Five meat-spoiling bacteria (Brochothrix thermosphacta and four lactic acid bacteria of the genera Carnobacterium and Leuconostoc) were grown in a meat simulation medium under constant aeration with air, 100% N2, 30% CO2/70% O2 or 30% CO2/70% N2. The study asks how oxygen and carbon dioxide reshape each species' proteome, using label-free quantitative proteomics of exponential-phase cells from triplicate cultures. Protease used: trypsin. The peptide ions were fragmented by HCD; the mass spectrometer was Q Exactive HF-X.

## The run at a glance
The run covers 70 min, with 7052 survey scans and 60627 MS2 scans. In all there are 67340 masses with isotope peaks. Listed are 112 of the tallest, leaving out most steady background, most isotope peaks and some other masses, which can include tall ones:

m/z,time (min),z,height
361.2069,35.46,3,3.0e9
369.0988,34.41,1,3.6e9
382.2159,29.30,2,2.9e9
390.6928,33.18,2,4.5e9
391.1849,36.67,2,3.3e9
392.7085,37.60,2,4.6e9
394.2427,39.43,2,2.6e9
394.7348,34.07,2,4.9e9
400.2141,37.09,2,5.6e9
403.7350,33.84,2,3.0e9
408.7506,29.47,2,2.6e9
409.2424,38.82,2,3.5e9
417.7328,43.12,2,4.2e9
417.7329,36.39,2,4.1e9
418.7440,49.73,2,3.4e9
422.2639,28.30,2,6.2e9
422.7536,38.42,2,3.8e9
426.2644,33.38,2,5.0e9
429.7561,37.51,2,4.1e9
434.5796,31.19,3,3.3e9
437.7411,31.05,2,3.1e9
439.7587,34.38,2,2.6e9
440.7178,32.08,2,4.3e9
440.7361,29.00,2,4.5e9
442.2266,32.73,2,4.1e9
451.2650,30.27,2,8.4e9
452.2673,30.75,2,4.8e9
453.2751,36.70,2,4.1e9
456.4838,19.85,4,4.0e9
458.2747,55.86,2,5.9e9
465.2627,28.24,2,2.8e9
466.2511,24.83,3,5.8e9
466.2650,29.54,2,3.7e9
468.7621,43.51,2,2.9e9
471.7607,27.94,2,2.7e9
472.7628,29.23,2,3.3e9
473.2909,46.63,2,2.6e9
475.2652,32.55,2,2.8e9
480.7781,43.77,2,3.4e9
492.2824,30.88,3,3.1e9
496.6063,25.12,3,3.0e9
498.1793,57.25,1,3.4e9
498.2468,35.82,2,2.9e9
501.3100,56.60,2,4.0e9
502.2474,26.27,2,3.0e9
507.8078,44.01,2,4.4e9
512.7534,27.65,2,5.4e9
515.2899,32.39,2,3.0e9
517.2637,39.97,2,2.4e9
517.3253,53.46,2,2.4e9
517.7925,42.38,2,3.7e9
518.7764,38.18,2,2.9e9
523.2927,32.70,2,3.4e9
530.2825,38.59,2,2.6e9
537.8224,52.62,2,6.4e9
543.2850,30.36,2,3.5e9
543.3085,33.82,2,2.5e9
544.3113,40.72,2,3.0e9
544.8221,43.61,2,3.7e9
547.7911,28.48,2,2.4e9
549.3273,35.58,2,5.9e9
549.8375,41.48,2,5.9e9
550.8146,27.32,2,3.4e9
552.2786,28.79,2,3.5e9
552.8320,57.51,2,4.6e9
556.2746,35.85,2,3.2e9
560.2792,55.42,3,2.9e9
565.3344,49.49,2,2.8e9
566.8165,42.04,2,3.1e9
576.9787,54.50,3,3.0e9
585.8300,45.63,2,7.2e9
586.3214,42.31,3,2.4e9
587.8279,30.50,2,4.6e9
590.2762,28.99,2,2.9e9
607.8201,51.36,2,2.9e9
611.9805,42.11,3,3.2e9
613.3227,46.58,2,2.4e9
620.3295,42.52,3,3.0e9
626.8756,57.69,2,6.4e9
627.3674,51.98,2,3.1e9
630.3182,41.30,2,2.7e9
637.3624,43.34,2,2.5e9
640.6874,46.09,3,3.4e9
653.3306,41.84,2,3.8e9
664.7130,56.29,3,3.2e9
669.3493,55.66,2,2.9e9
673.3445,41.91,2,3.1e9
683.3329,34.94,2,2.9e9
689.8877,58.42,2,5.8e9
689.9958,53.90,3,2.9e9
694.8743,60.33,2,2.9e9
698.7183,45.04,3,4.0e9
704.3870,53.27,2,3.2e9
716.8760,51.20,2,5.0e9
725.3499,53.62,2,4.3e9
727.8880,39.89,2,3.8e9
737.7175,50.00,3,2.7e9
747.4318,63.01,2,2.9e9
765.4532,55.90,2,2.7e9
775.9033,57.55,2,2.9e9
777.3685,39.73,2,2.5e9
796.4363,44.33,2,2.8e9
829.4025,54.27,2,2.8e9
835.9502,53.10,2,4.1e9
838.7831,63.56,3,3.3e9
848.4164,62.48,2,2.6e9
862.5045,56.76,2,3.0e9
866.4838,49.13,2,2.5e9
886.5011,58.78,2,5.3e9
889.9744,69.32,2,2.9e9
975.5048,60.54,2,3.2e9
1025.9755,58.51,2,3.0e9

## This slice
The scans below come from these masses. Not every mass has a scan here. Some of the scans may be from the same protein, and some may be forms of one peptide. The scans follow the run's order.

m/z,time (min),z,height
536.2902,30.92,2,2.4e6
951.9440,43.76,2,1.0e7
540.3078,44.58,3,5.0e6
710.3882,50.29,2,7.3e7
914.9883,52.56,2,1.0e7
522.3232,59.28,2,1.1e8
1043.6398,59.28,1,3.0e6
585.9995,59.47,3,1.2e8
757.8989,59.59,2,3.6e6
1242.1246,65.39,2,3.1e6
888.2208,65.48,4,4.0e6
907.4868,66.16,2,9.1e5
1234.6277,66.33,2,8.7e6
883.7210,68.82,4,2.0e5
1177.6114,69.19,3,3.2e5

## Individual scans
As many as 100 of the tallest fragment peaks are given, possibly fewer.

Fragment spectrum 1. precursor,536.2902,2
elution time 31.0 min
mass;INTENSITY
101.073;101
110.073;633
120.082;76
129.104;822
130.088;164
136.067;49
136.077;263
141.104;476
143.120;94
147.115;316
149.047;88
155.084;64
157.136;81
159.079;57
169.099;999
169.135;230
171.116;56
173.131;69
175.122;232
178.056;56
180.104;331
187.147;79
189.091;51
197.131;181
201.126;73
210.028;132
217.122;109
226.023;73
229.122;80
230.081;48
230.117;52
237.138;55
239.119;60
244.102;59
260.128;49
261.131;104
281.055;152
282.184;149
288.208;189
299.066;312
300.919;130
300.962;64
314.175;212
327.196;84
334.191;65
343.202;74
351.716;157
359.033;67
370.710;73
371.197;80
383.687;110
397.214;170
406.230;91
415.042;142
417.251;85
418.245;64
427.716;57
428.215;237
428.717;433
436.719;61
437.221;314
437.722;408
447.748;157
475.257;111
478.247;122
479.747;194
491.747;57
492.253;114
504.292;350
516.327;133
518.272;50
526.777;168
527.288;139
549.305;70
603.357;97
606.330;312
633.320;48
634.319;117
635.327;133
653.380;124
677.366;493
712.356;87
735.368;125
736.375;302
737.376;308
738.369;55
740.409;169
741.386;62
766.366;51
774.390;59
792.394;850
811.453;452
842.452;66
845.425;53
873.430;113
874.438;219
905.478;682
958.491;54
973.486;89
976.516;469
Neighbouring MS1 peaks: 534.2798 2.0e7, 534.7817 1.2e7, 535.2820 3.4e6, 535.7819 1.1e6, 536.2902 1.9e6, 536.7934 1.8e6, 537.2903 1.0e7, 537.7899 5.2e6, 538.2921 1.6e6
Sequence: LM[Oxidation]ASHVELR
Certainty: high, 99%
Assigned peaks: {"imm H": 110.073, "y7": 811.453, "precursor-CH4SO^2": 504.292, "y1": 175.122, "y8^2": 479.747, "y2": 288.208, "b2-CH4SO": 197.131, "y6": 740.409, "y8-CH4SO^2": 447.748, "precursor-H2O^2": 527.288, "y4": 516.327, "y5": 653.380, "b7-H2O^2": 383.687, "b2": 261.131, "y7^2": 406.230, "y3": 417.251, "y5^2": 327.196, "y6^2": 370.710, "y8": 958.491, "b7-H2O": 766.366}

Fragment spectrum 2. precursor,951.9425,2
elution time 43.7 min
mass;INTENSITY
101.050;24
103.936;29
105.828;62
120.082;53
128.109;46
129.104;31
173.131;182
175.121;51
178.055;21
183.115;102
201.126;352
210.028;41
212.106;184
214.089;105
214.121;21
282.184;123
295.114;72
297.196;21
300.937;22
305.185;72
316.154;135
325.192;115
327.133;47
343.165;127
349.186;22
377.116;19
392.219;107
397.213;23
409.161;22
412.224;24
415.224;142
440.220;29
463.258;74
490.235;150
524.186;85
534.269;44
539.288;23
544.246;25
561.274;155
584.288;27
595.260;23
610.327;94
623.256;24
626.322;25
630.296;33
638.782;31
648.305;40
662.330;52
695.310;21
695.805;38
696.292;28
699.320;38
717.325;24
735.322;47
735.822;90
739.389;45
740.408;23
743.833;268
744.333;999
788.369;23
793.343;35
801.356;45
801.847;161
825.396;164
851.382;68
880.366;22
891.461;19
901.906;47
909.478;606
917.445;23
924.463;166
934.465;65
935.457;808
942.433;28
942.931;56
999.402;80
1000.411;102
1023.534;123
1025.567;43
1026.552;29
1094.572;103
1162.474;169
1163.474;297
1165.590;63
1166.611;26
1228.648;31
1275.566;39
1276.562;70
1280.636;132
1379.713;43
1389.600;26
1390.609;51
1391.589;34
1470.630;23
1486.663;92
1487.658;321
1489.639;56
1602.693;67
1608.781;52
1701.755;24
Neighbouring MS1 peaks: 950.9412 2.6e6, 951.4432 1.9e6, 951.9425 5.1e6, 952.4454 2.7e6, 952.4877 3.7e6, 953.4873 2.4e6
Sequence: FM[Oxidation]NDVDAAVVYQNASSR
Certainty: fairly high, 90%
Assigned peaks: {"y8": 924.463, "y7": 825.396, "y12": 1280.636, "y9": 1023.534, "y10": 1094.572, "b4": 524.186, "b2": 295.114, "imm F": 120.082, "y6": 662.330, "y15": 1608.781, "y1": 175.121, "y5": 534.269, "y13": 1379.713, "b5": 623.256, "a5": 595.260, "y3": 349.186, "b8": 880.366, "b3": 409.161}

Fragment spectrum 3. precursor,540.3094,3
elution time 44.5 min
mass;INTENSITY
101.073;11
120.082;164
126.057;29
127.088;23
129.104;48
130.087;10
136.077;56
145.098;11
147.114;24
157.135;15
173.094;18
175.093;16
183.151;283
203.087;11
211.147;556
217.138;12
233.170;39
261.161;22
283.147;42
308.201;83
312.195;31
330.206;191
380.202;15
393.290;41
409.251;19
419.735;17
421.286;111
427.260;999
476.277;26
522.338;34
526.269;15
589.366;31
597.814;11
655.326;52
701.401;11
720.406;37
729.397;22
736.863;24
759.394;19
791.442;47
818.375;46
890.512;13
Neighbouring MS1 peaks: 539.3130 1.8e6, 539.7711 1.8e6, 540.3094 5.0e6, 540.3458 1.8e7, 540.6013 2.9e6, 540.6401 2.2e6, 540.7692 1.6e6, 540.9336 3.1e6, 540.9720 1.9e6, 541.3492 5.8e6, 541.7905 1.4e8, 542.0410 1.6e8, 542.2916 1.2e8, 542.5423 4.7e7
Sequence: AKNVTSQVAMLSLEK
Certainty: fairly high, 90%
Assigned peaks: {"y1-H2O": 129.104, "y7": 791.442, "y6": 720.406, "y5": 589.366, "y4": 476.277, "y1": 147.114, "b7": 729.397, "y8": 890.512, "imm Q": 101.073, "a7": 701.401, "y1-NH3": 130.087}

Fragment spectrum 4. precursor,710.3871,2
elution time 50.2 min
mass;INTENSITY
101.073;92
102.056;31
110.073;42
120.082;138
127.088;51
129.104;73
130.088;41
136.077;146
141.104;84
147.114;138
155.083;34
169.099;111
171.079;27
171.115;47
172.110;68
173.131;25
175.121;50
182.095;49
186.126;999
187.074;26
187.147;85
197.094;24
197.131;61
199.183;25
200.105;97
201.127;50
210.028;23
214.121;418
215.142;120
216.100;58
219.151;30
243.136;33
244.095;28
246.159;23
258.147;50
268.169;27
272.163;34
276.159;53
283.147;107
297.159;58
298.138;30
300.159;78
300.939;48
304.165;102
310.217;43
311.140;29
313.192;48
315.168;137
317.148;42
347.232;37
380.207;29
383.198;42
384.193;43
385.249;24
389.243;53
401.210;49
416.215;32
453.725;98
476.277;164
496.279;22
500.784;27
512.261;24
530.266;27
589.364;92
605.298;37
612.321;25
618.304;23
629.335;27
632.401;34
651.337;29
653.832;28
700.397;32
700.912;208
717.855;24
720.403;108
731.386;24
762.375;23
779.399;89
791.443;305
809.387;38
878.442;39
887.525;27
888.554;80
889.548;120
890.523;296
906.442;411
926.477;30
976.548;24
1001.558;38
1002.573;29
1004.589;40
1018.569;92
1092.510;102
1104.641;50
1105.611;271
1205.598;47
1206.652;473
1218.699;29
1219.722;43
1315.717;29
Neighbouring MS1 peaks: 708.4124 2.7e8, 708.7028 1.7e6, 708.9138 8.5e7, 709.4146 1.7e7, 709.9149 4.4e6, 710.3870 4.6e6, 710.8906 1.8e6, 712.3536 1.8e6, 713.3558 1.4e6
Relative to scan 3, this peptide measures about 199.15 Da lighter. The peaks in common include scan 3's y1, y4, y5, y6, y7 and y8.
Sequence: NVTSQVAMLSLEK
Certainty: high, 99%
Assigned peaks: {"a2": 186.126, "y11": 1206.652, "b2": 214.121, "y7": 791.443, "y8": 890.523, "y10": 1105.611, "y4": 476.277, "y1": 147.114, "b3": 315.168, "internal LE-CO": 215.142, "y6": 720.403, "y9": 1018.569, "y5": 589.364, "imm Q": 101.073, "y1-H2O": 129.104, "b3-H2O": 297.159, "internal SQ": 216.100, "y3": 389.243, "y2": 276.159, "y2-H2O": 258.147, "internal VT": 201.127, "internal VA": 171.115, "b4-H2O": 384.193, "internal TSQ": 317.148, "y1-NH3": 130.088, "y9-NH3": 1001.558, "internal LE": 243.136, "imm E": 102.056, "b9-H2O": 926.477, "b3-NH3": 298.138, "y9-H2O^2": 500.784, "b6": 629.335, "b5": 530.266, "internal VT-CO": 173.131, "b2-NH3": 197.094}

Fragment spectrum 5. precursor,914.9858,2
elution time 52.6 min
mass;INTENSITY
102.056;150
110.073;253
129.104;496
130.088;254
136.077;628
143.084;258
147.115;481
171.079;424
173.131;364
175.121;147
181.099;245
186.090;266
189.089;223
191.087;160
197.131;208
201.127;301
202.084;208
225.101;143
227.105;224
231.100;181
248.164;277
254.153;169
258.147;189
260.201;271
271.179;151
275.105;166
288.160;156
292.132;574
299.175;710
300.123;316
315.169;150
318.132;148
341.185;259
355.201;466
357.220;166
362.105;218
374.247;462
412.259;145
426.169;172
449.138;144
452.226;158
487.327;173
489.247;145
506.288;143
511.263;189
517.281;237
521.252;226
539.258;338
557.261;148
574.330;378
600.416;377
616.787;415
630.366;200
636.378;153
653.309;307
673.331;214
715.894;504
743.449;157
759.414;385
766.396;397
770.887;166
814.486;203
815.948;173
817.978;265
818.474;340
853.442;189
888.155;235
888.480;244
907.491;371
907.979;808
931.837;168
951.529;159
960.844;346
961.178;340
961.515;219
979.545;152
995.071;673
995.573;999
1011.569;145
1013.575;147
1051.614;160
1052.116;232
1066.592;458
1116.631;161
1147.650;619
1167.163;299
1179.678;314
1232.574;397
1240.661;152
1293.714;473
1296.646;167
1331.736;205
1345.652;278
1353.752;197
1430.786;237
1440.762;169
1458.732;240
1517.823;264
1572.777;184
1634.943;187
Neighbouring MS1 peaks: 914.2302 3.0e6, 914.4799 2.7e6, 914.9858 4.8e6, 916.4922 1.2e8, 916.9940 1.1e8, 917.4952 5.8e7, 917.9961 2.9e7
Sequence: NALLQEM[Oxidation]AQALLNQQK
Certainty: fairly high, 90%
Assigned peaks: {"b3": 299.175, "y1-H2O": 129.104, "y1": 147.115, "b2": 186.090, "y1-NH3": 130.088, "y4": 517.281, "y7": 814.486, "y5": 630.366, "y2-NH3": 258.147, "y6": 743.449, "a3": 271.179, "imm E": 102.056, "y9": 1013.575, "b4": 412.259}

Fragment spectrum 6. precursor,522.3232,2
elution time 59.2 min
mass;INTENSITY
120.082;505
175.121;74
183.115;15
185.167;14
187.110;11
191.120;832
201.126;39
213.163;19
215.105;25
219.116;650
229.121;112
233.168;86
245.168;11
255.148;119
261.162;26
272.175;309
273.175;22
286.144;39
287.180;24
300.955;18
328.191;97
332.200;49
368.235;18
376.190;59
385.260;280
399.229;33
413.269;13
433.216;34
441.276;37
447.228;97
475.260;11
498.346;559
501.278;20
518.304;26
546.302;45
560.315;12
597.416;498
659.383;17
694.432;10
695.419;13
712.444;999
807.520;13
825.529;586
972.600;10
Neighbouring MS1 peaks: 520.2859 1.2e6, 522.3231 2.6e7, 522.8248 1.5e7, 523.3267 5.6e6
Sequence: AFIDVLIPR
Certainty: high, 99%
Assigned peaks: {"y6": 712.444, "a2": 191.120, "b2": 219.116, "y7": 825.529, "y4": 498.346, "imm F": 120.082, "y5": 597.416, "y2": 272.175, "y3": 385.260, "y2-NH3": 255.148, "internal ID": 229.121, "b4": 447.228, "internal IDV": 328.191, "internal FI-CO": 233.168, "y1": 175.121, "internal FID": 376.190, "b3": 332.200, "b5": 546.302, "internal ID-CO": 201.126, "internal IDVL": 441.276, "a5": 518.304, "internal FI": 261.162, "internal DV": 215.105, "internal VL": 213.163, "y3-NH3": 368.235, "b6": 659.383, "internal VL-CO": 185.167, "y7-H2O": 807.520, "y6-NH3": 695.419, "y7^2": 413.269, "internal DV-CO": 187.110, "internal FIDV": 475.260, "y6-H2O": 694.432, "y8": 972.600}

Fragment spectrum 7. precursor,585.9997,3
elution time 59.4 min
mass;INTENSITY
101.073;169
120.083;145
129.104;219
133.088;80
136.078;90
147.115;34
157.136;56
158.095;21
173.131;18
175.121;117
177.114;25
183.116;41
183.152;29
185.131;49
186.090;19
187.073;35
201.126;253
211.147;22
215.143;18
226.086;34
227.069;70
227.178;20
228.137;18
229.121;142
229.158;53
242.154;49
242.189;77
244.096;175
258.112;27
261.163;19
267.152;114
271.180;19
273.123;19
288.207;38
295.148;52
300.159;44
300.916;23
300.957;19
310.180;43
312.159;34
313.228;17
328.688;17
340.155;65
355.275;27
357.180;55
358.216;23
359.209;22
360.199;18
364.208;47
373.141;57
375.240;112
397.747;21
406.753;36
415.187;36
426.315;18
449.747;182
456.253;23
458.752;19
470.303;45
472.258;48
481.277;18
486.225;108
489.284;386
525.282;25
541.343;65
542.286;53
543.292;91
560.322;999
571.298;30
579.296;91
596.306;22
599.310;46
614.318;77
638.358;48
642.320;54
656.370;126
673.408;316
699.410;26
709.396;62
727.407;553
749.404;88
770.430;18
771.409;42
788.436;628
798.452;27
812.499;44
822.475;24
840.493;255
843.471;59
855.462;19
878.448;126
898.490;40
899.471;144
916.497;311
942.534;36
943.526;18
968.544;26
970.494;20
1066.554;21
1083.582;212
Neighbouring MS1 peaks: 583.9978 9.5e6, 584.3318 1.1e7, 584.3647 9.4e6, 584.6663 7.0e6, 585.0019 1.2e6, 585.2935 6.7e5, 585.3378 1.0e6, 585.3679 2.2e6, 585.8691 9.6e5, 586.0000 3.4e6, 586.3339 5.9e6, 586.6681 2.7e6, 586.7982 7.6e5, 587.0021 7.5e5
Sequence: LKLDADAIQDIANSLR
Certainty: high, 98%
Assigned peaks: {"y5": 560.322, "y7": 788.436, "b7": 727.407, "y4": 489.284, "y6": 673.408, "y8": 916.497, "b8": 840.493, "internal SL": 201.126, "b10": 1083.582, "y8-H2O^2": 449.747, "internal QD": 244.096, "imm Q": 101.073, "y8-NH3": 899.471, "internal LD": 229.121, "b6": 656.370, "y1": 175.121, "y3": 375.240, "y5-NH3": 543.292, "b2": 242.189, "b5": 541.343, "b7-H2O": 709.396, "internal DADA": 373.141, "internal AI-CO": 157.136, "internal IQD": 357.180, "internal IQ": 242.154, "internal AI": 185.131, "y4-NH3": 472.258, "b6-H2O": 638.358, "b7^2": 364.208, "b4": 470.303, "internal LDA": 300.159, "a8": 812.499, "y7-NH3": 771.409, "internal SL-H2O": 183.116, "y8-H2O": 898.490, "y2": 288.207, "internal LDAD": 415.187, "internal DA": 187.073, "internal ADA": 258.112, "b3": 355.275, "a7": 699.410, "b8-H2O": 822.475, "y3-NH3": 358.216, "y1-NH3": 158.095, "b10-NH3": 1066.554, "y2-NH3": 271.180, "internal ANS": 273.123, "y8^2": 458.752, "internal AN": 186.090, "internal SL-CO": 173.131, "y7-H2O": 770.430, "b6^2": 328.688}

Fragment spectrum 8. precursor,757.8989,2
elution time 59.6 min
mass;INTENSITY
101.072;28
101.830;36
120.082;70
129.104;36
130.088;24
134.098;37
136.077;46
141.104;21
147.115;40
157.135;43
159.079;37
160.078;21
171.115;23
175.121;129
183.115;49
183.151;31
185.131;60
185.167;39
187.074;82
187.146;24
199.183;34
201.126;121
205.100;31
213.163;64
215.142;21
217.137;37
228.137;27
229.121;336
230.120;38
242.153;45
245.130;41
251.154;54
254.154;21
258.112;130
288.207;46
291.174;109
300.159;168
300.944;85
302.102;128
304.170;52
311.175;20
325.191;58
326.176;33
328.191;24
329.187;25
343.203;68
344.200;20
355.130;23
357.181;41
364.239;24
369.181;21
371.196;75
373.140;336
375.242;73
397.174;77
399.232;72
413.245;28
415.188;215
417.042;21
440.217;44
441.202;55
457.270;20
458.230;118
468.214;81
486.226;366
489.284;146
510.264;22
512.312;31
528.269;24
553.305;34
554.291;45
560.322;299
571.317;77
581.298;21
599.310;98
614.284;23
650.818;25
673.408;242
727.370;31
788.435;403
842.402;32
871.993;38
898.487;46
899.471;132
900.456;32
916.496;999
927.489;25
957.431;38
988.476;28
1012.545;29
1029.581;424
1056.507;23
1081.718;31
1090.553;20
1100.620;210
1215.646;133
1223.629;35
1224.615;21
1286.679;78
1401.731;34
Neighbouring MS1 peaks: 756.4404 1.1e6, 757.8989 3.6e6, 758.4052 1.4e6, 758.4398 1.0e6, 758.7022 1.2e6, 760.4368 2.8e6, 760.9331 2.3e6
Against scan 7, this peptide measures about 241.19 Da lighter. The peaks in common include scan 7's y1, y2, y3, y4, y5, y6, y7 and y8. Moved by the same mass: that scan's b7 to 486.226 (b5 here), b8 to 599.310 (b6 here), b10 to 842.402 (b8 here).
Sequence: LDADAIQDIANSLR
Certainty: fairly high, 90%
Assigned peaks: {"y8": 916.496, "y9": 1029.581, "y7": 788.435, "b5": 486.226, "b2": 229.121, "internal DADA": 373.140, "y5": 560.322, "y6": 673.408, "b4": 415.188, "y10": 1100.620, "b3": 300.159, "y4": 489.284, "y11": 1215.646, "y8-NH3": 899.471, "internal ADA": 258.112, "y1": 175.121, "internal DAD": 302.102, "a2": 201.126, "a5": 458.230, "b6": 599.310, "internal DA": 187.074, "b5-H2O": 468.214, "y12": 1286.679, "b4-H2O": 397.174, "a6": 571.317, "internal ADAI": 371.196, "y3": 375.242, "internal AI": 185.131, "y2": 288.207, "y8-H2O": 898.487, "internal IQ": 242.153, "internal AI-CO": 157.135, "internal IQD": 357.181, "internal DA-CO": 159.079, "b8": 842.402, "b7": 727.370, "imm Q": 101.072, "b6-H2O": 581.298}

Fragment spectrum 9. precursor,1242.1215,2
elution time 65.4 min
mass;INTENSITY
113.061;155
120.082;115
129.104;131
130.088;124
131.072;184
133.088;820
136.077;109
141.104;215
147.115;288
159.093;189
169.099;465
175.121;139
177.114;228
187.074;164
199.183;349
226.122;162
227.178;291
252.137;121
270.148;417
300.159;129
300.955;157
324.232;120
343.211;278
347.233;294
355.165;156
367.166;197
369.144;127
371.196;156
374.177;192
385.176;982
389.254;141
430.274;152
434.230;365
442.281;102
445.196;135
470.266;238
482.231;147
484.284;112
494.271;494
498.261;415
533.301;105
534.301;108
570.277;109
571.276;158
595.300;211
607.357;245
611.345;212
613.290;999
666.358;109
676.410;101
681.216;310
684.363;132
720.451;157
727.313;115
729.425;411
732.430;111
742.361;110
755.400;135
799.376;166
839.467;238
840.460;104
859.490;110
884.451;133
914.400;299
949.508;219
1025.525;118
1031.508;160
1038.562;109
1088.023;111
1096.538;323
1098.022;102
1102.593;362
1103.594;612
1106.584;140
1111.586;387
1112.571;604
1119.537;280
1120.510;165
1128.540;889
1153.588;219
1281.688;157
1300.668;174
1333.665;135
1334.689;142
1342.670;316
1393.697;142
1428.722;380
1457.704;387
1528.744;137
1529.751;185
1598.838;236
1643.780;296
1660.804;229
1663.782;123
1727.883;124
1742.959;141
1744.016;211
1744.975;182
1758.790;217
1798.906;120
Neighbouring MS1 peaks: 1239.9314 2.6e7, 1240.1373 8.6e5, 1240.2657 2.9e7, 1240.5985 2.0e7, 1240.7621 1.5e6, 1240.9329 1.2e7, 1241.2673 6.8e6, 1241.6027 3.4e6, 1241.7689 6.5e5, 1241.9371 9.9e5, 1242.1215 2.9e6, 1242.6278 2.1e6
Sequence: ILPATDLDWDTEYNDLIM[Oxidation]SIK isolated at M+1
Certainty: high, 99%
Assigned peaks: {"internal PATDLD": 613.290, "internal PATD": 385.176, "y19^2": 1128.540, "y9": 1112.571, "y4": 494.271, "internal PAT": 270.148, "internal PATDL": 498.261, "y12": 1457.704, "a2": 199.183, "y19-CH4SO^2": 1096.538, "y11": 1342.670, "y13": 1643.780, "y3": 347.233, "b2": 227.178, "y1": 147.115, "y19-H2O^2": 1119.537, "y5": 607.357, "b8": 839.467, "y8": 949.508, "y14": 1758.790, "b6": 611.345, "imm W": 159.093, "y6": 720.451, "y4-CH4SO": 430.274, "y12-CH4SO": 1393.697, "internal TDLD": 445.196, "y1-H2O": 129.104, "y1-NH3": 130.088, "internal PAT-H2O": 252.137, "b3": 324.232, "b9": 1025.525, "imm Y": 136.077}

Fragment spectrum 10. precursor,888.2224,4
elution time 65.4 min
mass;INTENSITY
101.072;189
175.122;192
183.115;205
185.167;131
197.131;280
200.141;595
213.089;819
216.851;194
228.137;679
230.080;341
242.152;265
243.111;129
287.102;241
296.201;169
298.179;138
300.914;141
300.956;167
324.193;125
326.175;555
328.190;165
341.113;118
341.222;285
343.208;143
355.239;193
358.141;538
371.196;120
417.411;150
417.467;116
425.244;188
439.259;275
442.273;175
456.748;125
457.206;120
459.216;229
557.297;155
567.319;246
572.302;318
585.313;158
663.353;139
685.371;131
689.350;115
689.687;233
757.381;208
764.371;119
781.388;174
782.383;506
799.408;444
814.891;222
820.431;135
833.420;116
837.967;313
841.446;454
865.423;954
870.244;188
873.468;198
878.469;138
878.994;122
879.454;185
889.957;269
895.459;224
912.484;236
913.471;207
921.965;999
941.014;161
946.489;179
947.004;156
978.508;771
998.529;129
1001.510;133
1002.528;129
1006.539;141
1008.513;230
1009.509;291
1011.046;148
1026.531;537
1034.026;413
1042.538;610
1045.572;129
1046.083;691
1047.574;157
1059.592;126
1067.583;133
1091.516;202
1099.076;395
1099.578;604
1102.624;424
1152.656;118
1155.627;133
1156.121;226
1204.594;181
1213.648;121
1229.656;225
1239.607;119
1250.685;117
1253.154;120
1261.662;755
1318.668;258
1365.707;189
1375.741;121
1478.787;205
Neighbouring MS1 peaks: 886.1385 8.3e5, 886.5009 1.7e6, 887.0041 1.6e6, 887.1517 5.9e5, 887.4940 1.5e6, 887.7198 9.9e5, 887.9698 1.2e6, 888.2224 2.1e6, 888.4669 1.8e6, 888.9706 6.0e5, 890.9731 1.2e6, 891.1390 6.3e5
Sequence: QVLTDNQLNPDIIQLITDTSHESVSTLLHM[Oxidation]R isolated at M+2
Certainty: fairly high, 95%
Assigned peaks: {"y16^2": 921.965, "y15^2": 865.423, "internal PD": 213.089, "y17^2": 978.508, "y22^2": 1261.662, "b2": 228.137, "y18^2": 1042.538, "y19^2 isotope": 1099.578, "a2": 200.141, "internal PDI": 326.175, "internal DNQ": 358.141, "b9": 1026.531, "b7-NH3": 782.383, "y22^3": 841.446, "b7": 799.408, "y18-NH3^2": 1034.026, "y19^2": 1099.076, "internal DN": 230.080, "y4": 572.302, "b9-NH3": 1009.509, "b3": 341.222, "internal PDII": 439.259, "internal QL": 242.152, "y23^2": 1318.668, "internal PDIIQ": 567.319, "b8": 912.484, "b9-H2O": 1008.513, "y3": 459.216, "y20^2 isotope": 1156.121, "y22-CH4SO^2": 1229.656, "b8-NH3": 895.459, "y14^2": 814.891, "y13^2": 757.381, "y7": 873.468, "internal IIQ": 355.239, "y1": 175.122, "a1": 101.072, "b4-NH3": 425.244, "y23^3": 879.454, "b4": 442.273, "b7-H2O": 781.388, "b5": 557.297, "y11^2": 663.353, "y20^2": 1155.627, "internal NQ": 243.111, "b3-NH3": 324.193, "y22-NH3^2": 1253.154, "y15-CH4SO^2": 833.420}

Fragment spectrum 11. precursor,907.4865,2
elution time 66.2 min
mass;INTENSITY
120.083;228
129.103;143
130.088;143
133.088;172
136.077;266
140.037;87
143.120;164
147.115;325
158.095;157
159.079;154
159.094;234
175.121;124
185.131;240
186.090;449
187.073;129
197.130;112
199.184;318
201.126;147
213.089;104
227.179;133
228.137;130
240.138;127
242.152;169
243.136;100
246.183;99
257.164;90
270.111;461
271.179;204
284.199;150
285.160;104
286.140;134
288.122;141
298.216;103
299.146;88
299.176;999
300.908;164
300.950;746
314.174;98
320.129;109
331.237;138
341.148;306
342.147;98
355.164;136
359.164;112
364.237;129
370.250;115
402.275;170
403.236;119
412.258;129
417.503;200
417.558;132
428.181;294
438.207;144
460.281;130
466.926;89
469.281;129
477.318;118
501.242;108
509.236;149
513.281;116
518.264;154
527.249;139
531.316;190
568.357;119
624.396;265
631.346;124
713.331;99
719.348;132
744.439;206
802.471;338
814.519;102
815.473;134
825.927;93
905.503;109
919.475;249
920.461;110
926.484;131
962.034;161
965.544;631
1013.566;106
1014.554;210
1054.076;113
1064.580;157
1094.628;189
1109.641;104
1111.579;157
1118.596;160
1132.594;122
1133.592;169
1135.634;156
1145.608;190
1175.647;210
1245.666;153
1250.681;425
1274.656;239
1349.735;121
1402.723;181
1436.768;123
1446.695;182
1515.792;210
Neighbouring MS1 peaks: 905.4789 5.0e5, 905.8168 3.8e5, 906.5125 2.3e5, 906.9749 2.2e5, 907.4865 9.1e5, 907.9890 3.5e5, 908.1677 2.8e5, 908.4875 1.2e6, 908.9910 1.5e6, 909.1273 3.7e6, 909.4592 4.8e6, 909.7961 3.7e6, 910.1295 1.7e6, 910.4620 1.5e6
Relative to scan 5, this peptide measures about 15.00 Da lighter. Shared peaks include that scan's b2, b3, b4 and y1.
Sequence: NALLQEMAQALLN[Deamidated]QQK
Certainty: high, 98%
Assigned peaks: {"b3": 299.176, "b2": 186.090, "y1": 147.115, "y11": 1274.656, "y9": 1014.554, "y13": 1515.792, "y6": 744.439, "a3": 271.179, "y10": 1145.608, "y12": 1402.723, "a2": 158.095, "y4": 518.264, "y1-H2O": 129.103, "y1-NH3": 130.088, "y7": 815.473, "b4": 412.258, "y5": 631.346, "y3": 403.236, "y4-NH3": 501.242, "internal ALL": 298.216, "y2-H2O": 257.164}

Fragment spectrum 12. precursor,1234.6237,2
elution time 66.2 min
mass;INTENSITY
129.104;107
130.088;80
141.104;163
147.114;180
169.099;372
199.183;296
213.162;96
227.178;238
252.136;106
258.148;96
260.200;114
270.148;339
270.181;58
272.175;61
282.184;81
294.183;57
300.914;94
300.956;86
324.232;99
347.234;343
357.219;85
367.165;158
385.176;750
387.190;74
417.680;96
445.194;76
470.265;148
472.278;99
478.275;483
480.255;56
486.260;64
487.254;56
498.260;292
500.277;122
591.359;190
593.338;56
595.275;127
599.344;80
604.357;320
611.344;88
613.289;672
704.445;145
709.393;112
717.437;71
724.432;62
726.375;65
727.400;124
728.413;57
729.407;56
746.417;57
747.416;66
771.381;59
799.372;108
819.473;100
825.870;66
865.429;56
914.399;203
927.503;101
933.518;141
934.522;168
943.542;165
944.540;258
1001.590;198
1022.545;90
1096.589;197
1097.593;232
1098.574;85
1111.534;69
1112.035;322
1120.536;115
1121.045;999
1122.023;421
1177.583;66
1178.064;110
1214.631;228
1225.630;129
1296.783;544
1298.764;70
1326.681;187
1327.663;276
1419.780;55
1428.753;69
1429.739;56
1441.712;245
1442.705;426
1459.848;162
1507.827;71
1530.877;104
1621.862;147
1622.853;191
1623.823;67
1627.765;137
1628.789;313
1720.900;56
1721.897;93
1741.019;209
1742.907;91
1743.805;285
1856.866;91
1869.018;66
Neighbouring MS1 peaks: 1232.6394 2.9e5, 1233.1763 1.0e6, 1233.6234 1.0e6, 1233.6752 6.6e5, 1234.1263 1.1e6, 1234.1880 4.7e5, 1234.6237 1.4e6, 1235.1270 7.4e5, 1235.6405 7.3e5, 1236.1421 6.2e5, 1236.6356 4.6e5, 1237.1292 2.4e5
Sequence: ILPATDLDWDTEYNDLIMSIK isolated at M+2
Certainty: high, 99%
Assigned peaks: {"y19^2 isotope": 1121.045, "internal PATD": 385.176, "internal PATDLD": 613.289, "y4": 478.275, "y12 isotope": 1442.705, "y3": 347.234, "internal PAT": 270.148, "y19-NH3^2": 1112.035, "a2": 199.183, "internal PATDL": 498.260, "y12": 1441.712, "b2": 227.178, "y9 isotope": 1097.593, "y9": 1096.589, "y5": 591.359, "y11": 1326.681, "y1": 147.114, "y8 isotope": 934.522, "y6": 704.445, "y8": 933.518, "y10": 1225.630, "y19^2": 1120.536, "y2": 260.200, "y1-H2O": 129.104, "internal PAT-H2O": 252.136, "y7": 819.473, "b3": 324.232, "b6": 611.344, "internal LPA": 282.184, "y1-NH3": 130.088, "y19-H2O^2": 1111.534, "b7": 724.432, "b6-H2O": 593.338}

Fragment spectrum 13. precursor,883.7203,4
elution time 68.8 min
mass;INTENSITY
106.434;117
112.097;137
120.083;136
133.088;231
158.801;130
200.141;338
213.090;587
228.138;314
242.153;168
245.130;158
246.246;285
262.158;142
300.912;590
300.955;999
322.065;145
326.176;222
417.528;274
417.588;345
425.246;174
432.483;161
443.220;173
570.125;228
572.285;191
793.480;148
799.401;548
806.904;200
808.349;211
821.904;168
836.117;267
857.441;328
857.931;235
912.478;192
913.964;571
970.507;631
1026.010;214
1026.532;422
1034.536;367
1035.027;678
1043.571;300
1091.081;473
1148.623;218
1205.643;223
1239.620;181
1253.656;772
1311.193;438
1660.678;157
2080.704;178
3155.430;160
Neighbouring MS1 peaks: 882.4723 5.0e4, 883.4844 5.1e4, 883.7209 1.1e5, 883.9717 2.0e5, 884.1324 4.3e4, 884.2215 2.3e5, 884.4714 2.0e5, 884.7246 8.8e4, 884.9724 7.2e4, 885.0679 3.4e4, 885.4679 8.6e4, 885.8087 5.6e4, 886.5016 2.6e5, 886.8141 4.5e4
Sequence: QVLTDNQLNPDIIQLITDTSHESVSTLLHMR
Certainty: fairly high, 90%
Assigned peaks: {"y22^2": 1253.656, "y17^2": 970.507, "internal PD": 213.090, "y16^2": 913.964, "b7": 799.401, "y19^2": 1091.081, "b9": 1026.532, "y18^2": 1034.536, "a2": 200.141, "b2": 228.138, "y9": 1043.571, "y22^3": 836.117, "internal PDI": 326.176, "y18-NH3^2": 1026.010, "y14^2": 806.904, "b8": 912.478, "b4-NH3": 425.246, "y3": 443.220, "internal QL": 242.153}

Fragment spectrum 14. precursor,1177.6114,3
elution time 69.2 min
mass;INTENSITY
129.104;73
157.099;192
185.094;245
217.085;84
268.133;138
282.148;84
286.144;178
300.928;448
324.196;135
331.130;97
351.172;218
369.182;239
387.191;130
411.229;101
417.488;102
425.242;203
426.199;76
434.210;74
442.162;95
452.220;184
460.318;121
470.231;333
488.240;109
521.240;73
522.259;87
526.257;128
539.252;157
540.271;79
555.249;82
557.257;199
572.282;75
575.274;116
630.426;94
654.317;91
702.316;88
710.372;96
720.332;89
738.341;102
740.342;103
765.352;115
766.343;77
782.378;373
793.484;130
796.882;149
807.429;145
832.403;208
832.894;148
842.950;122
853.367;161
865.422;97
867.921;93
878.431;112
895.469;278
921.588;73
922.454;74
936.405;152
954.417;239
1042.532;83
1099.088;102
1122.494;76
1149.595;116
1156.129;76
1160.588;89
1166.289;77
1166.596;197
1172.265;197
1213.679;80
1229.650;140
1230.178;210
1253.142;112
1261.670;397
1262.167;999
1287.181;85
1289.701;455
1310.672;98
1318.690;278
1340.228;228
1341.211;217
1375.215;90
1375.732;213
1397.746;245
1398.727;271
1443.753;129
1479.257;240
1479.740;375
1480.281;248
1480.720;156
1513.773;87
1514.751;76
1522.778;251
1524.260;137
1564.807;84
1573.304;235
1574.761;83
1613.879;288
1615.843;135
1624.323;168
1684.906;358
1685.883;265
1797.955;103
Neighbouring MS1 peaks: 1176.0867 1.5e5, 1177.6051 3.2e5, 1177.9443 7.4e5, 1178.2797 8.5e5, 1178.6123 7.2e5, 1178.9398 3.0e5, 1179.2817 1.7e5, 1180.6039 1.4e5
Sequence: [Gln->pyro-Glu]-QVLTDNQLNPDIIQLITDTSHESVSTLLHM[Oxidation]R
Certainty: fairly high, 90%
Assigned peaks: {"y22^2 isotope": 1262.167, "y22^2": 1261.670, "b7": 782.378, "y23^2": 1318.690, "b8": 895.469, "b27^2": 1480.281, "b4": 425.242, "b3": 324.196, "b7-NH3": 765.352, "y22-NH3^2": 1253.142, "b8-NH3": 878.431, "y19^2": 1099.088, "y15^2": 865.422, "b6": 654.317, "y24^2": 1375.215, "b5-H2O": 522.259, "y13": 1513.773, "y18^2": 1042.532, "b5": 540.271}

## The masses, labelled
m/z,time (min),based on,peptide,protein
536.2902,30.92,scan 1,LM[Oxidation]ASHVELR,proA
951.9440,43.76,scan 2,FM[Oxidation]NDVDAAVVYQNASSR,proA
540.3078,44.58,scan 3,AKNVTSQVAMLSLEK,proA
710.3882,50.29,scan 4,NVTSQVAMLSLEK,proA
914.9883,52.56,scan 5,NALLQEM[Oxidation]AQALLNQQK,proA
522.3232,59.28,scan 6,AFIDVLIPR,proA
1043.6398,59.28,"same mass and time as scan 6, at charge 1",AFIDVLIPR,proA
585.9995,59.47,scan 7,LKLDADAIQDIANSLR,proA
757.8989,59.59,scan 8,LDADAIQDIANSLR,proA
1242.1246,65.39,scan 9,ILPATDLDWDTEYNDLIM[Oxidation]SIK isolated at M+1,proA
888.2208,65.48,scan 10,QVLTDNQLNPDIIQLITDTSHESVSTLLHM[Oxidation]R isolated at M+2,proA
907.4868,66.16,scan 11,NALLQEMAQALLN[Deamidated]QQK,proA
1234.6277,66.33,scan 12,ILPATDLDWDTEYNDLIMSIK isolated at M+2,proA
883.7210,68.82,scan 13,QVLTDNQLNPDIIQLITDTSHESVSTLLHMR,proA
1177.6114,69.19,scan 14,[Gln->pyro-Glu]-QVLTDNQLNPDIIQLITDTSHESVSTLLHM[Oxidation]R,proA

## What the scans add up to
- Scans 1, 2, 3, 4, 5, 6, 7, 8, 9, 10, 11, 12, 13 and 14: 10 peptides of Gamma-glutamyl phosphate reductase (proA, A0AB35FXQ0). These scans cover residues 12-26, 28-43, 68-83, 163-202, 279-287, 299-319 and 353-369 of its 415 residues.